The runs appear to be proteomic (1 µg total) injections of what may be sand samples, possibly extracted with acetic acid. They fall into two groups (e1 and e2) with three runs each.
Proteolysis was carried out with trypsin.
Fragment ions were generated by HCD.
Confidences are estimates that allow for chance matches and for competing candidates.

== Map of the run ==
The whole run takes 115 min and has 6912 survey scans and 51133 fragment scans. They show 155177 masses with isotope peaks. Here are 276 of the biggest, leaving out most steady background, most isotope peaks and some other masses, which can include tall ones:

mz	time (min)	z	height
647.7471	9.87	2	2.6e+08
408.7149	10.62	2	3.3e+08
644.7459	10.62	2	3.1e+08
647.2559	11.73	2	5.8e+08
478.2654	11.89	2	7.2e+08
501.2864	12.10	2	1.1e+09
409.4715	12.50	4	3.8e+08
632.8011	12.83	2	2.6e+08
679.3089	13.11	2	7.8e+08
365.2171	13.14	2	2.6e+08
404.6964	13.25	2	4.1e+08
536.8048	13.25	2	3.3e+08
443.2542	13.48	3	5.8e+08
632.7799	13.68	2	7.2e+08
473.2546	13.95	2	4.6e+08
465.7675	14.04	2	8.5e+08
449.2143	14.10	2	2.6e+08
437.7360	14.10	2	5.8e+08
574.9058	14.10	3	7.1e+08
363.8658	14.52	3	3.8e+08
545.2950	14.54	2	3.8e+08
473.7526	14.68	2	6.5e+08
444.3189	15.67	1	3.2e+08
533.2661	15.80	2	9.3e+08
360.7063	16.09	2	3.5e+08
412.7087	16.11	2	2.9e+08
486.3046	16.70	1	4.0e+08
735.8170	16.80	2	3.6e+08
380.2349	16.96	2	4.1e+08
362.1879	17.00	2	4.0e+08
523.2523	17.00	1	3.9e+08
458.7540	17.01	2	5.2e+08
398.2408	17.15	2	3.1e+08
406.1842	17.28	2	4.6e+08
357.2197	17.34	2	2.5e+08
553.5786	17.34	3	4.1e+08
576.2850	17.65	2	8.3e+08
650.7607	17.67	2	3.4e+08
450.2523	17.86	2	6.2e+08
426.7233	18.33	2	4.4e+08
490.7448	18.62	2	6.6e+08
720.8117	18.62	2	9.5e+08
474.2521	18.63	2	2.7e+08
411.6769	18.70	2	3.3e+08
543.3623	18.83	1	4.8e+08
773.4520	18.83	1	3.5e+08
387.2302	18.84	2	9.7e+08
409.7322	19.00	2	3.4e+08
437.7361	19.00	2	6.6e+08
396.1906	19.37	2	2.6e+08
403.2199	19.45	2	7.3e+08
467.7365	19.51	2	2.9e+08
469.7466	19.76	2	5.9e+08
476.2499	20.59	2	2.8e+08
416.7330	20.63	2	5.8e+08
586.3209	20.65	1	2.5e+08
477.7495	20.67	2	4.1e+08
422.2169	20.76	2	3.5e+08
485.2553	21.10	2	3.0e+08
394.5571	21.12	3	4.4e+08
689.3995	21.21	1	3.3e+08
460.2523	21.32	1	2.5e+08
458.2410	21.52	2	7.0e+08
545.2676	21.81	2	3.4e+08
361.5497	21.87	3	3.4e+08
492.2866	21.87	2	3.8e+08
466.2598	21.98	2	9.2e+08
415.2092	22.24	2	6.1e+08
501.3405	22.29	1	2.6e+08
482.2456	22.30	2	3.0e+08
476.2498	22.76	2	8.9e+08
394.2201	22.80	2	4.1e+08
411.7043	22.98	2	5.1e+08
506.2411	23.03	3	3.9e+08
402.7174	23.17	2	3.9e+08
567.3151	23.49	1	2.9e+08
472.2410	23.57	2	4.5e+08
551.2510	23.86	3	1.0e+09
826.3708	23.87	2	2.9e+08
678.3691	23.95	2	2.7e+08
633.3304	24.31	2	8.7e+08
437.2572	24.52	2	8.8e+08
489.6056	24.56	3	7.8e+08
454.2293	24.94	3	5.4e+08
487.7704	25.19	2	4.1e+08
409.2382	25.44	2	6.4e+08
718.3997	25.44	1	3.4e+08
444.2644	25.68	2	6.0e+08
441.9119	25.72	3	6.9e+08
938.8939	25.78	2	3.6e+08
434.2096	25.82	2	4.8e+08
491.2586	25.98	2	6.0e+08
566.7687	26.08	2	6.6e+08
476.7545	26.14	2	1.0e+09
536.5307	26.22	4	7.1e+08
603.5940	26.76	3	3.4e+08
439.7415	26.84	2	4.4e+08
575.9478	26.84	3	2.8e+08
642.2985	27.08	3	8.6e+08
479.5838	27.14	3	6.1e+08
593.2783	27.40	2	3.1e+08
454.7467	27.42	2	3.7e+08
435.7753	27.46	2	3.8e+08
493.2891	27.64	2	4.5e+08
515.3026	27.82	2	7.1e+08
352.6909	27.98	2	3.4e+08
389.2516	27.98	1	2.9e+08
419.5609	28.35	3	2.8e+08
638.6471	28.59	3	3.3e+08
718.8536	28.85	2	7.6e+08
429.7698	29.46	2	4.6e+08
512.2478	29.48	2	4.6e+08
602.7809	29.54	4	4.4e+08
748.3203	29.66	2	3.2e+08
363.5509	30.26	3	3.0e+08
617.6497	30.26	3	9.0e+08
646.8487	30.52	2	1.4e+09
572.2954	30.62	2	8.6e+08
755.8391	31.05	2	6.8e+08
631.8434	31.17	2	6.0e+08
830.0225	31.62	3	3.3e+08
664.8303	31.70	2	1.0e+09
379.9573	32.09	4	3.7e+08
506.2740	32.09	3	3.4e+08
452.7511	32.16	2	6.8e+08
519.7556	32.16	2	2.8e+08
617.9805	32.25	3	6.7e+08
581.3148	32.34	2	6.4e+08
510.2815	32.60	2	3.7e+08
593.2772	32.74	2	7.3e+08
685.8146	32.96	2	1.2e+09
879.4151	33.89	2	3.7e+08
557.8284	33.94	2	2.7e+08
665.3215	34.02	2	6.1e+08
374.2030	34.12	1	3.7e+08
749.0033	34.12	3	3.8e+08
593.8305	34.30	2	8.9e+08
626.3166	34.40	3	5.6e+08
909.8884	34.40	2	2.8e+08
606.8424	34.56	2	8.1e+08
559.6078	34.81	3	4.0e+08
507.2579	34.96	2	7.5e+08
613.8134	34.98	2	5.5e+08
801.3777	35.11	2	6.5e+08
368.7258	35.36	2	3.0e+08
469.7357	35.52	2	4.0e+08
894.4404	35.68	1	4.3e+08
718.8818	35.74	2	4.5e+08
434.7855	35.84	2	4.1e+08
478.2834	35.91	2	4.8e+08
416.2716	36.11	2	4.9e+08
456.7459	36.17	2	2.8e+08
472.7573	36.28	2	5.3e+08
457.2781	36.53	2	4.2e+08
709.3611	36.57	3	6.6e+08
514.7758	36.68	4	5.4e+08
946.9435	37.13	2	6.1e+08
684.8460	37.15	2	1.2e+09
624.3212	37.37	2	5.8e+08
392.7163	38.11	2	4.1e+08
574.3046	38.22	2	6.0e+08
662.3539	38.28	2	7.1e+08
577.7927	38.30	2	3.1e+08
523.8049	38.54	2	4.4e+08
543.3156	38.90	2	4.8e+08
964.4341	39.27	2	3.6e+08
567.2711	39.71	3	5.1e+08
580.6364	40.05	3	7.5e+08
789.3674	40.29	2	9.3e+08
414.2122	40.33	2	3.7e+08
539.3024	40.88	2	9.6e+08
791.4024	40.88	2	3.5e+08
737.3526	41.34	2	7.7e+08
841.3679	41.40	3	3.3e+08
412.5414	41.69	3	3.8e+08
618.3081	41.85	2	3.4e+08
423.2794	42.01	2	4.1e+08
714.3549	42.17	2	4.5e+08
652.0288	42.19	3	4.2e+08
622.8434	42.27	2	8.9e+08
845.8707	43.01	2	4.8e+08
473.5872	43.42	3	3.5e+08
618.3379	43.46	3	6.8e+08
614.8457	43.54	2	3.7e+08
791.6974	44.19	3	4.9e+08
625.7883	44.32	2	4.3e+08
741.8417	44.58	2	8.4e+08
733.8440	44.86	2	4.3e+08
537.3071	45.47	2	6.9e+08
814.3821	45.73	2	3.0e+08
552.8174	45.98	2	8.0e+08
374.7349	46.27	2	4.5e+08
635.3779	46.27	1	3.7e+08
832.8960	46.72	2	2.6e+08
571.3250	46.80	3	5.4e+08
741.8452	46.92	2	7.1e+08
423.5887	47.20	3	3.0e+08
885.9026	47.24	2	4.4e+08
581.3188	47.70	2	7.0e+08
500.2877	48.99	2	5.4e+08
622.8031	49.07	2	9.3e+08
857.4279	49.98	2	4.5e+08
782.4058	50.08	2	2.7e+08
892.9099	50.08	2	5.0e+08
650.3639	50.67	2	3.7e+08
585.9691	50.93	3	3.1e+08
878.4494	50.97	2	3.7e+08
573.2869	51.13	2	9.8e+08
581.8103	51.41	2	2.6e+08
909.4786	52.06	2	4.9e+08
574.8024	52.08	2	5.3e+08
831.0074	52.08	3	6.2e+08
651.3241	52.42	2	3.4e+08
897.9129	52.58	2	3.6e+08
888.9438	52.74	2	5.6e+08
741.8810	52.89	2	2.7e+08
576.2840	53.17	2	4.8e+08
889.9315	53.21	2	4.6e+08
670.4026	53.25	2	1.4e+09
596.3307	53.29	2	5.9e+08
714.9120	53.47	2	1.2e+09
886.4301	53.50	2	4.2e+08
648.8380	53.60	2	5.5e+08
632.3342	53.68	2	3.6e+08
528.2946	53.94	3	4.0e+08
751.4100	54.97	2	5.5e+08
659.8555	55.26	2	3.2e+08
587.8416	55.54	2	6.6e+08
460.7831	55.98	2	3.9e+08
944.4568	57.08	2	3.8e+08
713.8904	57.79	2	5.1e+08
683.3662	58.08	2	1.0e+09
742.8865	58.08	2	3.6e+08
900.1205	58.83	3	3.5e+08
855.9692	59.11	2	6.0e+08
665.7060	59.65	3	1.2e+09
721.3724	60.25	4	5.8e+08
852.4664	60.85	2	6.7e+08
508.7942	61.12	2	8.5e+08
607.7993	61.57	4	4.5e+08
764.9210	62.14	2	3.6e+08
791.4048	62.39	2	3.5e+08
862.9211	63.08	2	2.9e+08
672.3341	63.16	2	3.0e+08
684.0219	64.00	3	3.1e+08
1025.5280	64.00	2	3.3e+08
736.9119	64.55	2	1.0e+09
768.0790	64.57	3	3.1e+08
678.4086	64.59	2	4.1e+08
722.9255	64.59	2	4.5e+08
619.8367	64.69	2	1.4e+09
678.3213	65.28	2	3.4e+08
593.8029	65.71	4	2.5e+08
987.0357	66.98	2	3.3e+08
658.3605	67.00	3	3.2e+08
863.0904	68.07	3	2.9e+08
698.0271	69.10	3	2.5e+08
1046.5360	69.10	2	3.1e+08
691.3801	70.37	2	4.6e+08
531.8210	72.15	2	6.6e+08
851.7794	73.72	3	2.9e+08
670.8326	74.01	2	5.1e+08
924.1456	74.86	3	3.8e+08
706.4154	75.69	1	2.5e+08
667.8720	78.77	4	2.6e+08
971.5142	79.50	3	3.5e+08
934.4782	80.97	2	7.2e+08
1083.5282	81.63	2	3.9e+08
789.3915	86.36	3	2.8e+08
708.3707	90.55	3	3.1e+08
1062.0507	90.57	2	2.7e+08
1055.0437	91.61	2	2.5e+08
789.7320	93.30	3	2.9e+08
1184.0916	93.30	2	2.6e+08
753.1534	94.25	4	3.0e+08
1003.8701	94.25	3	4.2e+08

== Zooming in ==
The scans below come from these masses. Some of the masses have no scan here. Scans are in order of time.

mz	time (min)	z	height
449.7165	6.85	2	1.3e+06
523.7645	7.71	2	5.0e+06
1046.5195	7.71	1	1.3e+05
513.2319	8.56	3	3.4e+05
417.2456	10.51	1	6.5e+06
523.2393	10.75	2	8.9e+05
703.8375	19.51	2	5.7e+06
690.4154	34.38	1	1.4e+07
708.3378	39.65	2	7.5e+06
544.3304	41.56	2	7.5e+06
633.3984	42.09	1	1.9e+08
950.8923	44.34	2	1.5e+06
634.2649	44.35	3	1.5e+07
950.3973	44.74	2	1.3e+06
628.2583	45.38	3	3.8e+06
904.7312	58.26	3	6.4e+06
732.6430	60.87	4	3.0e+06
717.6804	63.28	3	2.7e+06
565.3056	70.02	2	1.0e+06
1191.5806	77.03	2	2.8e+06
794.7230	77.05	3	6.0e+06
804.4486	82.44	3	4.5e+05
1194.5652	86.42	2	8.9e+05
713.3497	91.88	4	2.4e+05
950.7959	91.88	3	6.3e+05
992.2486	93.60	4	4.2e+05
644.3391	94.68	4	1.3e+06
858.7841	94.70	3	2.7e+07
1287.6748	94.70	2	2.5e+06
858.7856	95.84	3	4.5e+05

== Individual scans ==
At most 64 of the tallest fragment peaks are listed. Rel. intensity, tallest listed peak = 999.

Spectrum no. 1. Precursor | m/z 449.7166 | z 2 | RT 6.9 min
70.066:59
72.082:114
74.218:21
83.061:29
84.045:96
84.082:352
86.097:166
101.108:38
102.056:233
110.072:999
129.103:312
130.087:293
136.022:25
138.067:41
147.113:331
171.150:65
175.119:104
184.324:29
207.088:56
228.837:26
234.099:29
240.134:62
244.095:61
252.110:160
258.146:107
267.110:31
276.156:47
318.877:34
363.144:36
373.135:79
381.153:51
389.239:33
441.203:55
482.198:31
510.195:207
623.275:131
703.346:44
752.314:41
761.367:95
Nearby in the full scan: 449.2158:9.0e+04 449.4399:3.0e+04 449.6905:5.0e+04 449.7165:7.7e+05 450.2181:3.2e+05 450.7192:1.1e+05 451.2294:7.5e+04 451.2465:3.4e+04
First choice: HNEELEK - high
Ions assigned: y1 = 147.113; y2 = 276.156; y3 = 389.239; y6 = 761.367; b2 = 252.110; b3 = 381.153; b4 = 510.195; b5 = 623.275; b6 = 752.314; y1-H2O = 129.103; y1-NH3 = 130.087; y2-H2O = 258.146; b2-H2O = 234.099; b3-H2O = 363.144; a4 = 482.198; precursor-NH3^2 = 441.203; int(NE) = 244.095; int(NEE) = 373.135; imm E-H2O = 84.045; imm K-NH3 = 84.082; imm L/I = 86.097; imm K = 101.108; imm E = 102.056; imm H = 110.072

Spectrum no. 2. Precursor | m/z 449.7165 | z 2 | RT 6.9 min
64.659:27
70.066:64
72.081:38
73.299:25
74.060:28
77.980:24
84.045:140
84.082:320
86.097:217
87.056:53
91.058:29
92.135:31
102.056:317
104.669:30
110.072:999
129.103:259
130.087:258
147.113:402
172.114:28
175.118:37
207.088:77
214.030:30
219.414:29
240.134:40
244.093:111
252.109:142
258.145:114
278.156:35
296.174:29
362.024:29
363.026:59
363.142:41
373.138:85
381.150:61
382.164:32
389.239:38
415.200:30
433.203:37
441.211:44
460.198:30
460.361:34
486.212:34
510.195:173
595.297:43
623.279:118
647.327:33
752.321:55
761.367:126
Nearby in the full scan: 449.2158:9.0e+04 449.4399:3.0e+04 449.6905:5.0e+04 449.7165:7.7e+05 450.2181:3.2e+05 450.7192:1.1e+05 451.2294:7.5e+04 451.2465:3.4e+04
Same precursor as scan 1 and at about the same time. Recurring here: scan 1's b2, b3, b4, b5, b6, y1, y3 and y6.
First choice: HNEELEK - high
Ions assigned: y1 = 147.113; y3 = 389.239; y5 = 647.327; y6 = 761.367; b2 = 252.109; b3 = 381.150; b4 = 510.195; b5 = 623.279; b6 = 752.321; y1-H2O = 129.103; y1-NH3 = 130.087; y2-H2O = 258.145; b3-H2O = 363.142; int(NE) = 244.093; int(NEE) = 373.138; imm E-H2O = 84.045; imm K-NH3 = 84.082; imm L/I = 86.097; imm N = 87.056; imm E = 102.056; imm H = 110.072

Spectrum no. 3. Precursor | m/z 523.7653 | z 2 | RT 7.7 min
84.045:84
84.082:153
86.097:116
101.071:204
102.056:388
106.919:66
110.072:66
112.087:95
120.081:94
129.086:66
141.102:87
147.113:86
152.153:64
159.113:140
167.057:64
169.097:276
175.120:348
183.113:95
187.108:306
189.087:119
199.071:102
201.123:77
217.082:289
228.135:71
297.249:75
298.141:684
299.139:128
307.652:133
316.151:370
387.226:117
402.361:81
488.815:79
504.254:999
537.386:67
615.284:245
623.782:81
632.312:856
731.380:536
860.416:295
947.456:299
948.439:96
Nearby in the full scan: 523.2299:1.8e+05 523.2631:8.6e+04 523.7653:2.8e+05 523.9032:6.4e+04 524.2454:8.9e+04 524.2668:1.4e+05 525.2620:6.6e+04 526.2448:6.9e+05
First choice: VSEVQGSANR - high
Ions assigned: y1 = 175.120; y5 = 504.254; y6 = 632.312; y7 = 731.380; y8 = 860.416; y9 = 947.456; b2 = 187.108; b3 = 316.151; y6-NH3 = 615.284; y6-H2O^2 = 307.652; b2-H2O = 169.097; b3-H2O = 298.141; a2 = 159.113; int(SE-CO) = 189.087; int(SE-H2O) = 199.071; int(SE) = 217.082; int(VQ) = 228.135; imm E-H2O = 84.045; imm Q = 101.071; imm E = 102.056; imm R-NH3 = 112.087

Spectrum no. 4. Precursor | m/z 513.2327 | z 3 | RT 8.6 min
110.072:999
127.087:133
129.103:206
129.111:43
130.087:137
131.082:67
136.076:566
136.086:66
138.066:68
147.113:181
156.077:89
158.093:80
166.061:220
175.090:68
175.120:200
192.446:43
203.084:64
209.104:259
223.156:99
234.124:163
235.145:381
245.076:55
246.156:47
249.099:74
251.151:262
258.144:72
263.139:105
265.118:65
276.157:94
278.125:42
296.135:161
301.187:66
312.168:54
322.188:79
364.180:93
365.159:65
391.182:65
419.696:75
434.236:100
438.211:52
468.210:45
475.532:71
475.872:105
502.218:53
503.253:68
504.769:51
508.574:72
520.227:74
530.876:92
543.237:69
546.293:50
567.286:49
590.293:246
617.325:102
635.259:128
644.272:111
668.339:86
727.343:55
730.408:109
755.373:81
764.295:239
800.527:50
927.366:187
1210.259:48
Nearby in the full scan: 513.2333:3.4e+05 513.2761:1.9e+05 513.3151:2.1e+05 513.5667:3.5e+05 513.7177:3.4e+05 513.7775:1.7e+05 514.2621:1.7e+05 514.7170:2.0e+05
First choice: LHAMNDEHSEQAR - high
Ions assigned: y1 = 175.120; y2 = 246.156; y4 = 503.253; y5 = 590.293; y6 = 727.343; y6^2 = 364.180; y9^2 = 543.237; y11^2 = 644.272; b2 = 251.151; b3 = 322.188; y1-NH3 = 158.093; y7-H2O^2 = 419.696; y11-H2O^2 = 635.259; a2 = 223.156; imm H = 110.072

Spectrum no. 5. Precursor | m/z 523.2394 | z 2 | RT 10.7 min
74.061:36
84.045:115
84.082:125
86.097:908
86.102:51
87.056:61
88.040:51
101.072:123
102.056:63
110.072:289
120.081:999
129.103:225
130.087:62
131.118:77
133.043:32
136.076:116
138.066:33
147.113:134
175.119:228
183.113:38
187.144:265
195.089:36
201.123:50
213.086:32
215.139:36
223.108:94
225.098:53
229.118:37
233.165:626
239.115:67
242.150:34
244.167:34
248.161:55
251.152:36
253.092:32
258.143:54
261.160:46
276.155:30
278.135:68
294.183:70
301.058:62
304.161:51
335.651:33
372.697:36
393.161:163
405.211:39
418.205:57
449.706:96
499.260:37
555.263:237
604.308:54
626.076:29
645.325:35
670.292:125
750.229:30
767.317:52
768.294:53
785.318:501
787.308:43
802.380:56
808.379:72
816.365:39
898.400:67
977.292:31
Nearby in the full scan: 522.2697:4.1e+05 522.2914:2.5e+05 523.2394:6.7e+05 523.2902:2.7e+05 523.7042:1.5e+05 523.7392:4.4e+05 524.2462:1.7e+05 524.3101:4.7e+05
First choice: FIDDHNER - high
Ions assigned: y1 = 175.119; y2 = 304.161; y3 = 418.205; y4 = 555.263; y4^2 = 278.135; y5 = 670.292; y5^2 = 335.651; y6 = 785.318; y6^2 = 393.161; y7 = 898.400; y7^2 = 449.706; b2 = 261.160; y6-NH3 = 768.294; a2 = 233.165; int(ID-CO) = 201.123; int(DH-CO) = 225.098; int(ID) = 229.118; int(DH) = 253.092; imm E-H2O = 84.045; imm L/I = 86.097; imm N = 87.056; imm D = 88.040; imm E = 102.056; imm H = 110.072; imm F = 120.081

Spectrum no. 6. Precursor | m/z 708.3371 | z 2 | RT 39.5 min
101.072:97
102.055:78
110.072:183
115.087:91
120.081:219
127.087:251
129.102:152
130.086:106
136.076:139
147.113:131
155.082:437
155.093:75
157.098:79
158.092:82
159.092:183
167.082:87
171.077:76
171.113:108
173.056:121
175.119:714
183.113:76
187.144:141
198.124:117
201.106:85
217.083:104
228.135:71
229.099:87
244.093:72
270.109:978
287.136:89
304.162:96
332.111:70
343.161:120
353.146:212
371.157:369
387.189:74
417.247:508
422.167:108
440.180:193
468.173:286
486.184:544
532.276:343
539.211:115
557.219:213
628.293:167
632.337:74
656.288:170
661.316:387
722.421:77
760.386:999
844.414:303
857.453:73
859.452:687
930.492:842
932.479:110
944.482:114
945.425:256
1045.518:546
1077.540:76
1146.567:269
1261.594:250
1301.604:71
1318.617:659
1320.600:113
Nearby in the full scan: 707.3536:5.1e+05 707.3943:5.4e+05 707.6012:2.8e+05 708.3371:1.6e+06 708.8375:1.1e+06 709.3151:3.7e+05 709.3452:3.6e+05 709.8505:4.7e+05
First choice: PGDTDAVVEDIER - high
Ions assigned: y1 = 175.119; y2 = 304.162; y3 = 417.247; y4 = 532.276; y5 = 661.316; y6 = 760.386; y7 = 859.452; y8 = 930.492; y9 = 1045.518; y10 = 1146.567; y11 = 1261.594; y12 = 1318.617; b2 = 155.082; b3 = 270.109; b4 = 371.157; b5 = 486.184; b6 = 557.219; b7 = 656.288; y1-NH3 = 158.092; y2-NH3 = 287.136; b4-H2O = 353.146; b5-H2O = 468.173; b6-H2O = 539.211; a2 = 127.087; a4 = 343.161; a7 = 628.293; int(AV) = 171.113; int(GD) = 173.056; int(DT) = 217.083; int(DTD) = 332.111; int(TDAV) = 387.189; imm E = 102.055

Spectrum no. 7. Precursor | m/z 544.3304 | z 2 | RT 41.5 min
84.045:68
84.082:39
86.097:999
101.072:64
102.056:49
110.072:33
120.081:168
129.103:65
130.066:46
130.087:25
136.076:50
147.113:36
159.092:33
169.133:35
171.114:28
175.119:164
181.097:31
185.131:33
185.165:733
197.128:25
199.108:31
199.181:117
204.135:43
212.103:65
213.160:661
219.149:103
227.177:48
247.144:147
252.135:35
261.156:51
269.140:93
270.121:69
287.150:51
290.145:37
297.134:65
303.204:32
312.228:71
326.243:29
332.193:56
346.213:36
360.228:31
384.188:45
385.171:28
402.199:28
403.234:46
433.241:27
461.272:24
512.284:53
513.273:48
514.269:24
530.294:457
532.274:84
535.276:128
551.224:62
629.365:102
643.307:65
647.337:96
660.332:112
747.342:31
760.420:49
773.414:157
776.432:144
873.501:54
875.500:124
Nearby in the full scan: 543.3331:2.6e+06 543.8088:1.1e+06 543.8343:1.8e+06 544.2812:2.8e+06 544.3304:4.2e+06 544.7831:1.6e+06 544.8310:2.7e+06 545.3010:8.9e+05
First choice: VLVFVPTANK - high
Ions assigned: y1 = 147.113; y2 = 261.156; y3 = 332.193; y4 = 433.241; y5 = 530.294; y6 = 629.365; y7 = 776.432; y8 = 875.500; b2 = 213.160; b3 = 312.228; y1-H2O = 129.103; y1-NH3 = 130.087; y5-H2O = 512.284; y5-NH3 = 513.273; a2 = 185.165; int(VP-CO) = 169.133; int(PT-CO) = 171.114; int(PT-H2O) = 181.097; int(VP) = 197.128; int(PT) = 199.108; int(VF-CO) = 219.149; int(VF) = 247.144; int(VFV) = 346.213; int(LVF) = 360.228; int(PTAN) = 384.188; imm K-NH3 = 84.082; imm L/I = 86.097; imm F = 120.081

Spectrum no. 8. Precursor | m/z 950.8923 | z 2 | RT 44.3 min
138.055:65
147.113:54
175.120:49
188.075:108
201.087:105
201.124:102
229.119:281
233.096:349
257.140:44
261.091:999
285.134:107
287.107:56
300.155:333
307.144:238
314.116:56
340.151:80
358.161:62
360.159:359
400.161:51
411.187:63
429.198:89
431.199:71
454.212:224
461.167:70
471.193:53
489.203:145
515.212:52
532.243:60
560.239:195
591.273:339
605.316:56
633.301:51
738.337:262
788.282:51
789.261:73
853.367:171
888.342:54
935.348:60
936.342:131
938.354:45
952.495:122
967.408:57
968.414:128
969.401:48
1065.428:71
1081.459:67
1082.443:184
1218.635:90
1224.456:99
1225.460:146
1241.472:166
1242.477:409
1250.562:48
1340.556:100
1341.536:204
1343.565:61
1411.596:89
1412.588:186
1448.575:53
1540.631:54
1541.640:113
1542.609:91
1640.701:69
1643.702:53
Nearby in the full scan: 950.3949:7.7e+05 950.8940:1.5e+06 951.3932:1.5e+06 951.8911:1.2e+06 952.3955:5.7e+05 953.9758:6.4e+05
First choice: MEVEAVC[+57.0215]N[+0.9840]NDFHFC[+57.0215]K - low; or MEVEAVC[+57.0215]NN[+0.9840]DFHFC[+57.0215]K - very low; or MEVEAVC[+57.0215]NNDFHFC[+57.0215]K as its M+1 isotope - very low
Ions assigned for the leading candidate: y1 = 147.113; y2 = 307.144; y3 = 454.212; y4 = 591.273; y5 = 738.337; y6 = 853.367; y7 = 967.408; y8 = 1082.443; y9 = 1242.477; y10 = 1341.536; y11 = 1412.588; y13 = 1640.701; b2 = 261.091; b3 = 360.159; b4 = 489.203; b5 = 560.239; y9-H2O = 1224.456; b4-H2O = 471.193; a2 = 233.096; a5 = 532.243; int(EA) = 201.087; int(EV-CO) = 201.124; int(EV) = 229.119; int(FH-CO) = 257.140; int(FH) = 285.134; int(VEA) = 300.155; int(EVE-H2O) = 340.151; int(EVE) = 358.161; int(DFH) = 400.161; int(EVEA) = 429.198; y9-H2O iso1 = 1225.460

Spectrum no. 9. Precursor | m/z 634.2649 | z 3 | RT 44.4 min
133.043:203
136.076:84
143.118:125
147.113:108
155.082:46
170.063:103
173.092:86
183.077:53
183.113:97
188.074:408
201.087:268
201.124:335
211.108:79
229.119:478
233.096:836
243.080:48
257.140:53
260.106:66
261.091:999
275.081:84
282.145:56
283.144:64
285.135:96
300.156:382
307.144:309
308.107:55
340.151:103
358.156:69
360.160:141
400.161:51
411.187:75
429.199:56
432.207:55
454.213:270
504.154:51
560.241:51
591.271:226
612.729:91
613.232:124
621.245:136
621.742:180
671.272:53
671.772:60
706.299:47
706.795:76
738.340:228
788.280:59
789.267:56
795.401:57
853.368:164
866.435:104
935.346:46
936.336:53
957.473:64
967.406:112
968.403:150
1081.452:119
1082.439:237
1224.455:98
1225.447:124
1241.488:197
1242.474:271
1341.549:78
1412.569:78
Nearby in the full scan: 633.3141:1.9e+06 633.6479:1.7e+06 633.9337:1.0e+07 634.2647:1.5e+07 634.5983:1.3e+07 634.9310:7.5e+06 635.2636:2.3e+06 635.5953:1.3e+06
First choice: MEVEAVC[+57.0215]NN[+0.9840]DFHFC[+57.0215]K - medium; or MEVEAVC[+57.0215]N[+0.9840]NDFHFC[+57.0215]K - very low
Ions assigned for the leading candidate: y1 = 147.113; y2 = 307.144; y3 = 454.213; y4 = 591.271; y5 = 738.340; y6 = 853.368; y7 = 968.403; y8 = 1082.439; y9 = 1242.474; y9^2 = 621.742; y10 = 1341.549; y10^2 = 671.272; y11 = 1412.569; y11^2 = 706.795; b2 = 261.091; b3 = 360.160; b5 = 560.241; y9-H2O = 1224.455; y9-NH3 = 1225.447; y9-H2O^2 = 612.729; y9-NH3^2 = 613.232; b2-H2O = 243.080; a2 = 233.096; int(EA-CO) = 173.092; int(EA-H2O) = 183.077; int(EA) = 201.087; int(EV-CO) = 201.124; int(EV-H2O) = 211.108; int(EV) = 229.119; int(FH-CO) = 257.140; int(VC[+57.0215]) = 260.106; int(C[+57.0215]N) = 275.081; int(VEA-H2O) = 282.145; int(FH) = 285.135; int(VEA) = 300.156; int(FC[+57.0215]) = 308.107; int(DFH) = 400.161; int(EVEA) = 429.199; int(FHF) = 432.207; imm C(cam) = 133.043; y10^2 iso1 = 671.772

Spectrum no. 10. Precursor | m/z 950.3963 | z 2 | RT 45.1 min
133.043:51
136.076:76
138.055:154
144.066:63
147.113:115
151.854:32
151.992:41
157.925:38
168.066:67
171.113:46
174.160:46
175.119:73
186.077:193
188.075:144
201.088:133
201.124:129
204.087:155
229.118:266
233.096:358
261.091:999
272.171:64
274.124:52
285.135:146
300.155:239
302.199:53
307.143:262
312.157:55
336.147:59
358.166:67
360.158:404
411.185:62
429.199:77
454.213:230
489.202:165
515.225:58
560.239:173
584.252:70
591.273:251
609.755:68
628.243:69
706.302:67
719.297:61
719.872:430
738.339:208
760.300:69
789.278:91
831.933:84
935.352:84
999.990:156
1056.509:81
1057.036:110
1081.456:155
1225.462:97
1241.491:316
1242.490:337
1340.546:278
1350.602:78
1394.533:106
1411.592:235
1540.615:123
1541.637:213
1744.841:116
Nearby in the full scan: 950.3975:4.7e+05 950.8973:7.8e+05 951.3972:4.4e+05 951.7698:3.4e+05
First choice: MEVEAVC[+57.0215]NNDFHFC[+57.0215]K - high
Ions assigned: y1 = 147.113; y2 = 307.143; y3 = 454.213; y4 = 591.273; y5 = 738.339; y8 = 1081.456; y9 = 1241.491; y10 = 1340.546; y11 = 1411.592; y11^2 = 706.302; b2 = 261.091; b3 = 360.158; b4 = 489.202; b5 = 560.239; a2 = 233.096; int(AV) = 171.113; int(EA) = 201.088; int(EV-CO) = 201.124; int(EV) = 229.118; int(FH) = 285.135; int(VEA) = 300.155; int(EVEA) = 429.199; imm C(cam) = 133.043; y9 iso1 = 1242.490

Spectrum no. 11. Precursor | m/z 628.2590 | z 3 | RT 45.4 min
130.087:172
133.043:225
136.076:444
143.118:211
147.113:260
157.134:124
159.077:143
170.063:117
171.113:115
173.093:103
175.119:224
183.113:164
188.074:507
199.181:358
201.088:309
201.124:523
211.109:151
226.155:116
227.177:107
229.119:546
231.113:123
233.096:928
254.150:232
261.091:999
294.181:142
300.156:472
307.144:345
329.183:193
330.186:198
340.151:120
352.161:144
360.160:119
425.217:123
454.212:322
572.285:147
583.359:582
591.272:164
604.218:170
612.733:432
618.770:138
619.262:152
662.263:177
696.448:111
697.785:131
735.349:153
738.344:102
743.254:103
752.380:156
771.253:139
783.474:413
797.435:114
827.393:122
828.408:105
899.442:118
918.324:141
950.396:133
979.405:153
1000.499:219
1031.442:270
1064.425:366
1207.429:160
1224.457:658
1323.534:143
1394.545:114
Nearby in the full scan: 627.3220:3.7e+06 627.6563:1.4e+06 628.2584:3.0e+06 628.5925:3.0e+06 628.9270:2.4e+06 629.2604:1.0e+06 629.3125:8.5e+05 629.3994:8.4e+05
Compared with scan 10, the neutral mass is about 17.02 Da lighter. Shared peaks include that scan's b2, b3, y1, y2, y3, y4 and y5. Shifted by that mass, divided by the ion's charge: that scan's y8 to 1064.425, y9 to 1224.457, y10 to 1323.534, y11^2 to 697.785.
First choice: MEVEAVC[+57.0215]NN[-17.0265]DFHFC[+57.0215]K - low; or MEVEAVC[+57.0215]N[-17.0265]NDFHFC[+57.0215]K - very low
Ions assigned for the leading candidate: y1 = 147.113; y2 = 307.144; y3 = 454.212; y4 = 591.272; y5 = 738.344; y8 = 1064.425; y9 = 1224.457; y9^2 = 612.733; y10 = 1323.534; y10^2 = 662.263; y11^2 = 697.785; b2 = 261.091; b3 = 360.160; y1-NH3 = 130.087; y9-NH3 = 1207.429; y9-NH3^2 = 604.218; a2 = 233.096; int(VEA) = 300.156; imm C(cam) = 133.043

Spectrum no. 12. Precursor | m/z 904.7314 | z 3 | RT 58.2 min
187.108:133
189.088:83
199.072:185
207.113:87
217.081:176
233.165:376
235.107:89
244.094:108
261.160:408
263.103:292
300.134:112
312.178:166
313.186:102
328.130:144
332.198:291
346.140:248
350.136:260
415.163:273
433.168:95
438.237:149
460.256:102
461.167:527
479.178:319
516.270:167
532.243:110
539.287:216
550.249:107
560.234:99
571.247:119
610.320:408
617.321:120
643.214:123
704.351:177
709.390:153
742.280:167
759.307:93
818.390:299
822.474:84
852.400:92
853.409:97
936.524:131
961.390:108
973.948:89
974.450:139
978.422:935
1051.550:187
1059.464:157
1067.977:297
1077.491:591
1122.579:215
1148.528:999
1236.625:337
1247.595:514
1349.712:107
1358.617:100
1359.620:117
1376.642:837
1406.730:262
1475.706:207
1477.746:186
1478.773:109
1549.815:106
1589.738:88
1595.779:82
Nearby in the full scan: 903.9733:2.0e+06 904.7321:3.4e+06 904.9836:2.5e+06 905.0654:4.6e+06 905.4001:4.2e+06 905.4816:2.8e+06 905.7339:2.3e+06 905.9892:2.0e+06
First choice: ESFDVGMNENNVEVAVC[+57.0215]NSTGFHR - high
Ions assigned: y2 = 312.178; y4 = 516.270; y5 = 617.321; y6 = 704.351; y7 = 818.390; y8 = 978.422; y9 = 1077.491; y10 = 1148.528; y11 = 1247.595; y12 = 1376.642; y13 = 1475.706; y14 = 1589.738; y15^2 = 852.400; y17^2 = 973.948; y19^2 = 1067.977; b2 = 217.081; b4 = 479.178; y8-NH3 = 961.390; y12-H2O = 1358.617; y12-NH3 = 1359.620; b2-H2O = 199.072; b3-H2O = 346.140; b4-H2O = 461.167; b5-H2O = 560.234; a2 = 189.088; int(SF-CO) = 207.113; int(SF) = 235.107; int(NE) = 244.094; int(FD) = 263.103; int(SFD) = 350.136; y17^2 iso1 = 974.450
Probably mixed in: FLAAGLNADNLVATYQK (2+), giving b2 = 261.160; b3 = 332.198; y3 = 438.237; b5 = 460.256; y4 = 539.287; y5 = 610.320; y6 = 709.390; y7 = 822.474; y9 = 1051.550; y10 = 1122.579; y11 = 1236.625; y12 = 1349.712; y13 = 1406.730

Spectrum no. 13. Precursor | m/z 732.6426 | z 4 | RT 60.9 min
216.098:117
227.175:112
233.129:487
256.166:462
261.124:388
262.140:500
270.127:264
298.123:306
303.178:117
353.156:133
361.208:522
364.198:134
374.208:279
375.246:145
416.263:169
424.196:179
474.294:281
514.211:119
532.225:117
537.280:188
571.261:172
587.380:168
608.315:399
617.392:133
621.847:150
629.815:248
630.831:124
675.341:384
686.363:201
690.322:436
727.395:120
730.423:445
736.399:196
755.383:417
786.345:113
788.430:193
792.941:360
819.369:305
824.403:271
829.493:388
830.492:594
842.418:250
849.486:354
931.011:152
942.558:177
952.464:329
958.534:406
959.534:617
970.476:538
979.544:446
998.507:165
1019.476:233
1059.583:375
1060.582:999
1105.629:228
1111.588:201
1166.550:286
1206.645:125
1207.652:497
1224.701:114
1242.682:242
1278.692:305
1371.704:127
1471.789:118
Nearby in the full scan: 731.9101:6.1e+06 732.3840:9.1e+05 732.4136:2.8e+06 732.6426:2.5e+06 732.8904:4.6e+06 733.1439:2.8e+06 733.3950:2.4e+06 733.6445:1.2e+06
First choice: ALTNHAFSQPYLLTQHYNQLLIVDK - high
Ions assigned: y2 = 262.140; y3 = 361.208; y4 = 474.294; y5 = 587.380; y8 = 942.558; y9 = 1105.629; y10 = 1242.682; y10^2 = 621.847; y12 = 1471.789; y12^2 = 736.399; y13^2 = 792.941; y14^2 = 849.486; y15^2 = 931.011; y16^2 = 979.544; b5 = 537.280; b6 = 608.315; b7 = 755.383; b8 = 842.418; b9 = 970.476; y12-H2O^2 = 727.395; b8-H2O = 824.403; b9-H2O = 952.464; int(TNH) = 353.156; int(PYL) = 374.208; int(TNHA) = 424.196
Probably mixed in: LAAFTEVNSILQR (2+), giving b3 = 256.166; y2 = 303.178; y3 = 416.263; y6 = 730.423; y7 = 829.493; y8 = 958.534; y9 = 1059.583; y10 = 1206.645

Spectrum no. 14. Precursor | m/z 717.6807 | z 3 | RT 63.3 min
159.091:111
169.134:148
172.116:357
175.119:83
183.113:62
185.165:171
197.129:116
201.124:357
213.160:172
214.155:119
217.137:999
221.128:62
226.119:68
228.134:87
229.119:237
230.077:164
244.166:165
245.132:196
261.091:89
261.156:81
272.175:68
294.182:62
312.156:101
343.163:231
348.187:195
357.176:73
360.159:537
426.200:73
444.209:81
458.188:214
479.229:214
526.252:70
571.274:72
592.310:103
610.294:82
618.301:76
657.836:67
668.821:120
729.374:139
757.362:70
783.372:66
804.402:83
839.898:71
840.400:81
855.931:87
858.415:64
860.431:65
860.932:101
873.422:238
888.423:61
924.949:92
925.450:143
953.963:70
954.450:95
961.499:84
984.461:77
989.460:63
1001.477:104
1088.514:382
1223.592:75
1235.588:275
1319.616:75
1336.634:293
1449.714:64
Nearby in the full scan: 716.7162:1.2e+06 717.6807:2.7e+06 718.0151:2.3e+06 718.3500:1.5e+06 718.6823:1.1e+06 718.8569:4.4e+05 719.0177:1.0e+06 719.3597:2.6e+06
First choice: MLDLNDLTFSQGSHLMSNK - high
Ions assigned: y2 = 261.156; y3 = 348.187; y4 = 479.229; y5 = 592.310; y6 = 729.374; y8 = 873.422; y9 = 1001.477; y10 = 1088.514; y11 = 1235.588; y11^2 = 618.301; y12 = 1336.634; y12^2 = 668.821; y13 = 1449.714; y15^2 = 839.898; y17^2 = 953.963; b2 = 245.132; b3 = 360.159; y9-NH3 = 984.461; y12-NH3 = 1319.616; a2 = 217.137; int(LD-CO) = 201.124; int(LN) = 228.134; int(LD) = 229.119; int(ND) = 230.077; int(DLN) = 343.163; int(NDLT) = 444.209; int(DLND) = 458.188; y15^2 iso1 = 840.400

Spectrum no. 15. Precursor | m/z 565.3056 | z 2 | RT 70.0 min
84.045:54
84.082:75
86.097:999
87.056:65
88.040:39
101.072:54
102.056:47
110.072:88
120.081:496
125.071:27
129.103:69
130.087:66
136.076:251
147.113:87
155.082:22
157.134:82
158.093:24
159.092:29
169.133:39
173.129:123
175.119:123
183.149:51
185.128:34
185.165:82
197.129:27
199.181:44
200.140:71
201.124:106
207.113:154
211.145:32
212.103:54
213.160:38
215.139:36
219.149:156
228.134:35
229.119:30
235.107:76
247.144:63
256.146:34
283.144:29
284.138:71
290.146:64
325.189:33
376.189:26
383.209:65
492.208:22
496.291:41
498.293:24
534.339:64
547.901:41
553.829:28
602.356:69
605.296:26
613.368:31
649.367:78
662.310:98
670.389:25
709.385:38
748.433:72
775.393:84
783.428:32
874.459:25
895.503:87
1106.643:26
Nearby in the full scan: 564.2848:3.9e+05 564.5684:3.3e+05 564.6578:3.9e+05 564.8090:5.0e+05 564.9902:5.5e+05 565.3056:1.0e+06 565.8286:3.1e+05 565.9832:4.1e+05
First choice: AYFVDLFVR - high
Ions assigned: y1 = 175.119; y4 = 534.339; y5 = 649.367; y5^2 = 325.189; y6 = 748.433; y7 = 895.503; b2 = 235.107; y1-NH3 = 158.093; a2 = 207.113; int(DL-CO) = 201.124; int(FV-CO) = 219.149; int(DL) = 229.119; int(FV) = 247.144; int(DLF) = 376.189; imm L/I = 86.097; imm D = 88.040; imm F = 120.081; imm Y = 136.076

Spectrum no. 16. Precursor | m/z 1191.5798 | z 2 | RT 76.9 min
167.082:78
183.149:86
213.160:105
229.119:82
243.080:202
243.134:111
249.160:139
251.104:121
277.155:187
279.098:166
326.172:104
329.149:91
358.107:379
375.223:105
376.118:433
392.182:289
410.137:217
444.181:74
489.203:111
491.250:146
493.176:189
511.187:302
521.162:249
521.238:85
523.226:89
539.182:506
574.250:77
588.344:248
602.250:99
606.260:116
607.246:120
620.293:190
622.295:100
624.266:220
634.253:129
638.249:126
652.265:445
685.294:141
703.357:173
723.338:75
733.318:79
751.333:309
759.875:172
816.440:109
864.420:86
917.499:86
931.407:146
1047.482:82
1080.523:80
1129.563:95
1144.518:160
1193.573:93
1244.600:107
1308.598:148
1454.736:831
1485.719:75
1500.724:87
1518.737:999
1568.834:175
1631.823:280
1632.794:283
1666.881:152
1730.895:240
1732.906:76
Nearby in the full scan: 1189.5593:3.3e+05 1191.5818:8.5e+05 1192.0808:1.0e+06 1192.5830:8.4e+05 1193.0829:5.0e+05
First choice: EMDYIVLPIDM[+15.9949]ETIDNVVEK - high
Ions assigned: y3 = 375.223; y5 = 588.344; y6 = 703.357; y7 = 816.440; y8 = 917.499; y10 = 1193.573; y11 = 1308.598; y13 = 1518.737; y13^2 = 759.875; y14 = 1631.823; y15 = 1730.895; b3 = 376.118; b4 = 539.182; b5 = 652.265; b6 = 751.333; b7 = 864.420; y11-CH4SO = 1244.600; y13-CH4SO = 1454.736; y13-H2O = 1500.724; b2-H2O = 243.080; b3-H2O = 358.107; b5-H2O = 634.253; b6-H2O = 733.318; a4 = 511.187; a6 = 723.338; int(IV) = 213.160; int(ID) = 229.119; int(YI-CO) = 249.160; int(DY-CO) = 251.104; int(YI) = 277.155; int(DY) = 279.098; int(PID) = 326.172; int(DNV) = 329.149; int(DYI) = 392.182; int(MDY) = 410.137; int(DYIV) = 491.250; int(MDYI) = 523.226; int(PIDM[+15.9949]E) = 602.250

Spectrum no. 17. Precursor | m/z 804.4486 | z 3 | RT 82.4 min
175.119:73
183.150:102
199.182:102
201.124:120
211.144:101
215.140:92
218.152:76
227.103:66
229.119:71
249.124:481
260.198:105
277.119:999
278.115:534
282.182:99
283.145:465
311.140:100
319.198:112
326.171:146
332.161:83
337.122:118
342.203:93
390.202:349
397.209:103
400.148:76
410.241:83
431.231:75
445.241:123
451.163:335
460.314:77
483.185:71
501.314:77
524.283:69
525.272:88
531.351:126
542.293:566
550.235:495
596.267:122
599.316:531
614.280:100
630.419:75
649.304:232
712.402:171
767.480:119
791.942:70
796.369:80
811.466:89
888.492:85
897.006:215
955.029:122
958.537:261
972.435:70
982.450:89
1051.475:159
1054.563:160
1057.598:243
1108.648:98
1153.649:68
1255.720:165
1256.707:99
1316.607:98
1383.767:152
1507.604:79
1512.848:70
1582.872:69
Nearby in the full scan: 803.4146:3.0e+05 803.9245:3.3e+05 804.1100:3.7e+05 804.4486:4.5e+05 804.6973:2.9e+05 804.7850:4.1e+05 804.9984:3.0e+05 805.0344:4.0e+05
First choice: FELIDPLAQQFNNLHVASILK as its M+1 isotope - high
Ions assigned: y2 = 260.198; y4 = 460.314; y5 = 531.351; y6 = 630.419; y7 = 767.480; y10 = 1108.648; y11 = 1255.720; y12 = 1383.767; y14 = 1582.872; y14^2 = 791.942; y16^2 = 897.006; b2 = 277.119; b3 = 390.202; y16-NH3^2 = 888.492; a2 = 249.124; int(PLA) = 282.182; int(IDP) = 326.171; int(LID) = 342.203; int(DPLA) = 397.209; int(PLAQ) = 410.241

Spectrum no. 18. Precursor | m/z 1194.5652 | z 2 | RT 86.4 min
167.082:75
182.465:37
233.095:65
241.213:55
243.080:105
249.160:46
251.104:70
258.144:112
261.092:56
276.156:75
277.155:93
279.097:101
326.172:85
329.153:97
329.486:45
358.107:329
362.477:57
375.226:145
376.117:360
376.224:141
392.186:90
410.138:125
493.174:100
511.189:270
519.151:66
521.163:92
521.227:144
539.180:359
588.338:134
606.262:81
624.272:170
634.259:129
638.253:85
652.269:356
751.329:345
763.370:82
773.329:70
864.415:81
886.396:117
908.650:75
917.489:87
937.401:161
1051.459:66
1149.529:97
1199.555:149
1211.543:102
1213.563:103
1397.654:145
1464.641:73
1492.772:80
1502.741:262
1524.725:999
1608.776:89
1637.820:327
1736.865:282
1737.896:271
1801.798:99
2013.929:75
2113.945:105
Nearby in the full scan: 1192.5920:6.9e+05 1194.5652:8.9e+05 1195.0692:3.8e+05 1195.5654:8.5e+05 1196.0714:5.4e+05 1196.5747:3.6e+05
Against scan 16, the neutral mass is about 5.97 Da heavier. Shared peaks include scan 16's b3, b4, b5, b6, b7, y3, y5 and y8. Shifted by that mass: scan 16's y10 to 1199.555, y13 to 1524.725, y14 to 1637.820, y15 to 1736.865.
First choice: EMDYIVLPIDMETIDNVVEK and a sodium ion in place of a proton (+21.982 Da), position not fixed by the fragments - fairly high
Ions assigned: y2 = 276.156; y3 = 375.226; y5 = 588.338; y8 = 917.489; y10 = 1199.555; y13 = 1524.725; y14 = 1637.820; y15 = 1736.865; b2 = 261.092; b3 = 376.117; b4 = 539.180; b5 = 652.269; b6 = 751.329; b7 = 864.415; b17 = 2013.929; y2-H2O = 258.144; b2-H2O = 243.080; b3-H2O = 358.107; b4-H2O = 521.163; b5-H2O = 634.259; a2 = 233.095; a4 = 511.189; a5 = 624.272; int(YI-CO) = 249.160; int(DY-CO) = 251.104; int(YI) = 277.155; int(DY) = 279.097; int(PID) = 326.172; int(YIV) = 376.224; int(MDY) = 410.138

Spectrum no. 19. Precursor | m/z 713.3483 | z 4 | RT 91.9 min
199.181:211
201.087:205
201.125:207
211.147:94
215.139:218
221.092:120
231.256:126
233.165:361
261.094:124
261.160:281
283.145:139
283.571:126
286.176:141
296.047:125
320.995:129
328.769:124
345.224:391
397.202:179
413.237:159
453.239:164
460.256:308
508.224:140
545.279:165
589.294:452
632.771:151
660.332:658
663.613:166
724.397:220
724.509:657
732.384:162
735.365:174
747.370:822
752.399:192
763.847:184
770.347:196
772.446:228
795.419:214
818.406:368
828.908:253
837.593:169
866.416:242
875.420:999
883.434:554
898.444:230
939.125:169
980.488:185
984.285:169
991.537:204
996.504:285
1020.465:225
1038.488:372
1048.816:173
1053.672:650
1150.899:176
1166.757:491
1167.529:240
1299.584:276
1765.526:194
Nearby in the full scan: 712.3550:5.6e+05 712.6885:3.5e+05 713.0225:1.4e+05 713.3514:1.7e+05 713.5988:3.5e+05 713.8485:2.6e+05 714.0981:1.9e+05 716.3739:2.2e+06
First choice: IIGPNAGEMIAEATLAMEYGASAEDVAR - fairly high
Ions assigned: y3 = 345.224; y4 = 460.256; y5 = 589.294; y6 = 660.332; y7 = 747.370; y8 = 818.406; y9 = 875.420; y10 = 1038.488; y11 = 1167.529; b8 = 752.399; b9 = 883.434; b10 = 996.504; y10-H2O = 1020.465; b8-NH3 = 735.365; b9-NH3 = 866.416; a2 = 199.181; a8 = 724.397; int(AE) = 201.087; int(TL) = 215.139; int(YG) = 221.092; int(ATL) = 286.176

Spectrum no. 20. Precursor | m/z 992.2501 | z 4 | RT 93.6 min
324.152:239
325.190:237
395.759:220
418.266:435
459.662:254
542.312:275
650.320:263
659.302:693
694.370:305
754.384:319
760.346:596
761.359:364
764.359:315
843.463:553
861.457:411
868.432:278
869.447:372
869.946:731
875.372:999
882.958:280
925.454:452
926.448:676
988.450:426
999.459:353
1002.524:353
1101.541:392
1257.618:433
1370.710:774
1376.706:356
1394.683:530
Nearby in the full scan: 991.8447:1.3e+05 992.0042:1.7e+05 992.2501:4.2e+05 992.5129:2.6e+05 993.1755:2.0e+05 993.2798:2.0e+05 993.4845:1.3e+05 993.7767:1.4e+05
First choice: IISLDPNDMLMPLSTQSLPC[+57.0215]PPESILLIDTPNEDGK as its M+2 isotope - low
Ions assigned: y6 = 659.302; y7 = 760.346; y8 = 875.372; y9 = 988.450; y10 = 1101.541; y16^2 = 869.447; b5 = 542.312; b8 = 868.432; int(PPE) = 324.152; y16^2 iso1 = 869.946

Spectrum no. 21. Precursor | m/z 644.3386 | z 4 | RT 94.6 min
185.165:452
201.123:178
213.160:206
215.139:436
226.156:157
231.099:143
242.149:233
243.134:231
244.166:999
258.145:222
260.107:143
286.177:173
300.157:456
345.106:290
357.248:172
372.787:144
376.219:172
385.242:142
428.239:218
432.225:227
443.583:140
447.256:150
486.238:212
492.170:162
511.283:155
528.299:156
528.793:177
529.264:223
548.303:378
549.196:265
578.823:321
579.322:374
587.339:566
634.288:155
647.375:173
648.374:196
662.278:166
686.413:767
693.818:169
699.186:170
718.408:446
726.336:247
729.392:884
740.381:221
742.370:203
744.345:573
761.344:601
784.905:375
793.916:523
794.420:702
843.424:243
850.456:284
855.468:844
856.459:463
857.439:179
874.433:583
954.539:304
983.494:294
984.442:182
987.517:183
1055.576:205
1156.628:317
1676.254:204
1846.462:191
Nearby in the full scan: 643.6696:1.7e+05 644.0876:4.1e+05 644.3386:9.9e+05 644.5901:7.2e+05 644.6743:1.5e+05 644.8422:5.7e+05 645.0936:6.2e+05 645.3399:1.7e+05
First choice: TALQDASGVASLLATTEC[+57.0215]VVTEIPK - fairly high
Ions assigned: y2 = 244.166; y3 = 357.248; y5 = 587.339; y6 = 686.413; b3 = 286.177; b5 = 529.264; b8 = 744.345; b9 = 843.424; y2-H2O = 226.156; b8-H2O = 726.336; b11-H2O = 983.494; int(VAS) = 258.145

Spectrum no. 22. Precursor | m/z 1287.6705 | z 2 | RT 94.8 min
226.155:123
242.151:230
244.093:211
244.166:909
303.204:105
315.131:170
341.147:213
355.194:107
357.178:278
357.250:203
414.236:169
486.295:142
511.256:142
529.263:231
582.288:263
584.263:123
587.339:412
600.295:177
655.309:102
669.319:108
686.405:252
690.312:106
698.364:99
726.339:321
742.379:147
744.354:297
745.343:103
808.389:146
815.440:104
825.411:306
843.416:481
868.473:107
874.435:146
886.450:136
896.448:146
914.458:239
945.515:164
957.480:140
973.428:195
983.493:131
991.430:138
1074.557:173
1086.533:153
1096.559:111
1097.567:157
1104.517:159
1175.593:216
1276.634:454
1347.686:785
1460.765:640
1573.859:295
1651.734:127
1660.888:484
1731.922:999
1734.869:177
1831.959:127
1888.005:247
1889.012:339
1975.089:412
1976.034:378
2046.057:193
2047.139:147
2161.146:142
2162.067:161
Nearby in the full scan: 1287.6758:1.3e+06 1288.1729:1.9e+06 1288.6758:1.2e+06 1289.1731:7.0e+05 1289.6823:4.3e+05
Same neutral mass as scan 21, at another charge and at about the same time. The peaks in common include that scan's b5, b8, b9, y2, y3, y5 and y6.
First choice: TALQDASGVASLLATTEC[+57.0215]VVTEIPK - high
Ions assigned: y2 = 244.166; y3 = 357.250; y4 = 486.295; y5 = 587.339; y6 = 686.405; y8 = 945.515; y9 = 1074.557; y10 = 1175.593; y11 = 1276.634; y12 = 1347.686; y13 = 1460.765; y14 = 1573.859; y15 = 1660.888; y16 = 1731.922; y18 = 1888.005; y20 = 2046.057; y21 = 2161.146; b4 = 414.236; b5 = 529.263; b6 = 600.295; b8 = 744.354; b9 = 843.416; b10 = 914.458; y2-H2O = 226.155; b5-H2O = 511.256; b6-H2O = 582.288; b7-H2O = 669.319; b8-H2O = 726.339; b9-H2O = 825.411; b10-H2O = 896.448; b11-H2O = 983.493; b12-H2O = 1096.559; b12-NH3 = 1097.567; int(LQ) = 242.151; int(QD) = 244.093; int(QDA) = 315.131; int(LQD) = 357.178; y18 iso1 = 1889.012

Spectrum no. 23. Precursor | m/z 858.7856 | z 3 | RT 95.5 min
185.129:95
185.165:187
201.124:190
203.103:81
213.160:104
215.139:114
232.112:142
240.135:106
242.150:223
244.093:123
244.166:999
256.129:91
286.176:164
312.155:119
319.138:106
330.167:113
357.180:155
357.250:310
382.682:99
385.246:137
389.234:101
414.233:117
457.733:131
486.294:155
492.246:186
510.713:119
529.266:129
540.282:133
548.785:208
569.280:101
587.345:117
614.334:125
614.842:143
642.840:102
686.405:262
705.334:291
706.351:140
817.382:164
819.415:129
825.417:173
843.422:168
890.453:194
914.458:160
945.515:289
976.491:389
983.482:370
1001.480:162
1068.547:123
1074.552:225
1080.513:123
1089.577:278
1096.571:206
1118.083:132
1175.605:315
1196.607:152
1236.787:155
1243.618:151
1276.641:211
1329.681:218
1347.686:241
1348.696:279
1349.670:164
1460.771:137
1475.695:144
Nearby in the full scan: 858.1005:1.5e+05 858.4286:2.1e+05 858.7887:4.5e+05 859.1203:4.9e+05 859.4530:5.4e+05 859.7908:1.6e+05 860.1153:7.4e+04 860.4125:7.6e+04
The same neutral mass as scan 22, at another charge. The peaks in common include scan 22's y5, y6, y8, y9, y10, y11, y12 and y13.
First choice: TALQDASGVASLLATTEC[+57.0215]VVTEIPK - high
Ions assigned: y2 = 244.166; y3 = 357.250; y4 = 486.294; y5 = 587.345; y6 = 686.405; y8 = 945.515; y9 = 1074.552; y10 = 1175.605; y11 = 1276.641; y12 = 1347.686; y13 = 1460.771; b3 = 286.176; b4 = 414.233; b5 = 529.266; b9 = 843.422; b10 = 914.458; b11 = 1001.480; y12-H2O = 1329.681; b9-H2O = 825.417; b11-H2O = 983.482; b12-H2O = 1096.571; int(AL) = 185.129; int(SL) = 201.124; int(TT) = 203.103; int(LQ) = 242.150; int(QD) = 244.093; int(VTE-H2O) = 312.155; int(VTE) = 330.167; int(LQD) = 357.180; int(ASLL) = 385.246; y12 iso1 = 1348.696

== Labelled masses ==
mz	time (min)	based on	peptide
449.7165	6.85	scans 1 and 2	HNEELEK
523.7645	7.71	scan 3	VSEVQGSANR
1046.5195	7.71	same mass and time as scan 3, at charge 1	VSEVQGSANR
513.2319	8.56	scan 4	LHAMNDEHSEQAR
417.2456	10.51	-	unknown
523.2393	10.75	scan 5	FIDDHNER
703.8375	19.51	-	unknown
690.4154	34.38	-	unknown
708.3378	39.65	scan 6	PGDTDAVVEDIER
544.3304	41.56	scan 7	VLVFVPTANK
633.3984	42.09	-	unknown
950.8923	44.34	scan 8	MEVEAVC[+57.0215]N[+0.9840]NDFHFC[+57.0215]K (modification uncertain)
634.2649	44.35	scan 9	MEVEAVC[+57.0215]NN[+0.9840]DFHFC[+57.0215]K (site uncertain)
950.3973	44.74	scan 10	MEVEAVC[+57.0215]NNDFHFC[+57.0215]K
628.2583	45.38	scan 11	MEVEAVC[+57.0215]NN[-17.0265]DFHFC[+57.0215]K (uncertain)
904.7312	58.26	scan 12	ESFDVGMNENNVEVAVC[+57.0215]NSTGFHR
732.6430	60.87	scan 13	ALTNHAFSQPYLLTQHYNQLLIVDK
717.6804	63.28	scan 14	MLDLNDLTFSQGSHLMSNK
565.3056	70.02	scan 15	AYFVDLFVR
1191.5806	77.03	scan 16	EMDYIVLPIDM[+15.9949]ETIDNVVEK
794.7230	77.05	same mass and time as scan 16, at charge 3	EMDYIVLPIDM[+15.9949]ETIDNVVEK
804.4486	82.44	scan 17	FELIDPLAQQFNNLHVASILK as its M+1 isotope
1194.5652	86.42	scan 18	EMDYIVLPIDMETIDNVVEK plus a sodium ion in place of a proton (+21.982 Da), site not determined
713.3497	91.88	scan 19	IIGPNAGEMIAEATLAMEYGASAEDVAR
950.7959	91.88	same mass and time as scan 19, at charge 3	IIGPNAGEMIAEATLAMEYGASAEDVAR
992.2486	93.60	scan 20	IISLDPNDMLMPLSTQSLPC[+57.0215]PPESILLIDTPNEDGK as its M+2 isotope (uncertain)
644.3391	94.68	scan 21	TALQDASGVASLLATTEC[+57.0215]VVTEIPK
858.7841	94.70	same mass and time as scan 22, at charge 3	TALQDASGVASLLATTEC[+57.0215]VVTEIPK
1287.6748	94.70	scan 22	TALQDASGVASLLATTEC[+57.0215]VVTEIPK
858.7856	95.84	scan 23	TALQDASGVASLLATTEC[+57.0215]VVTEIPK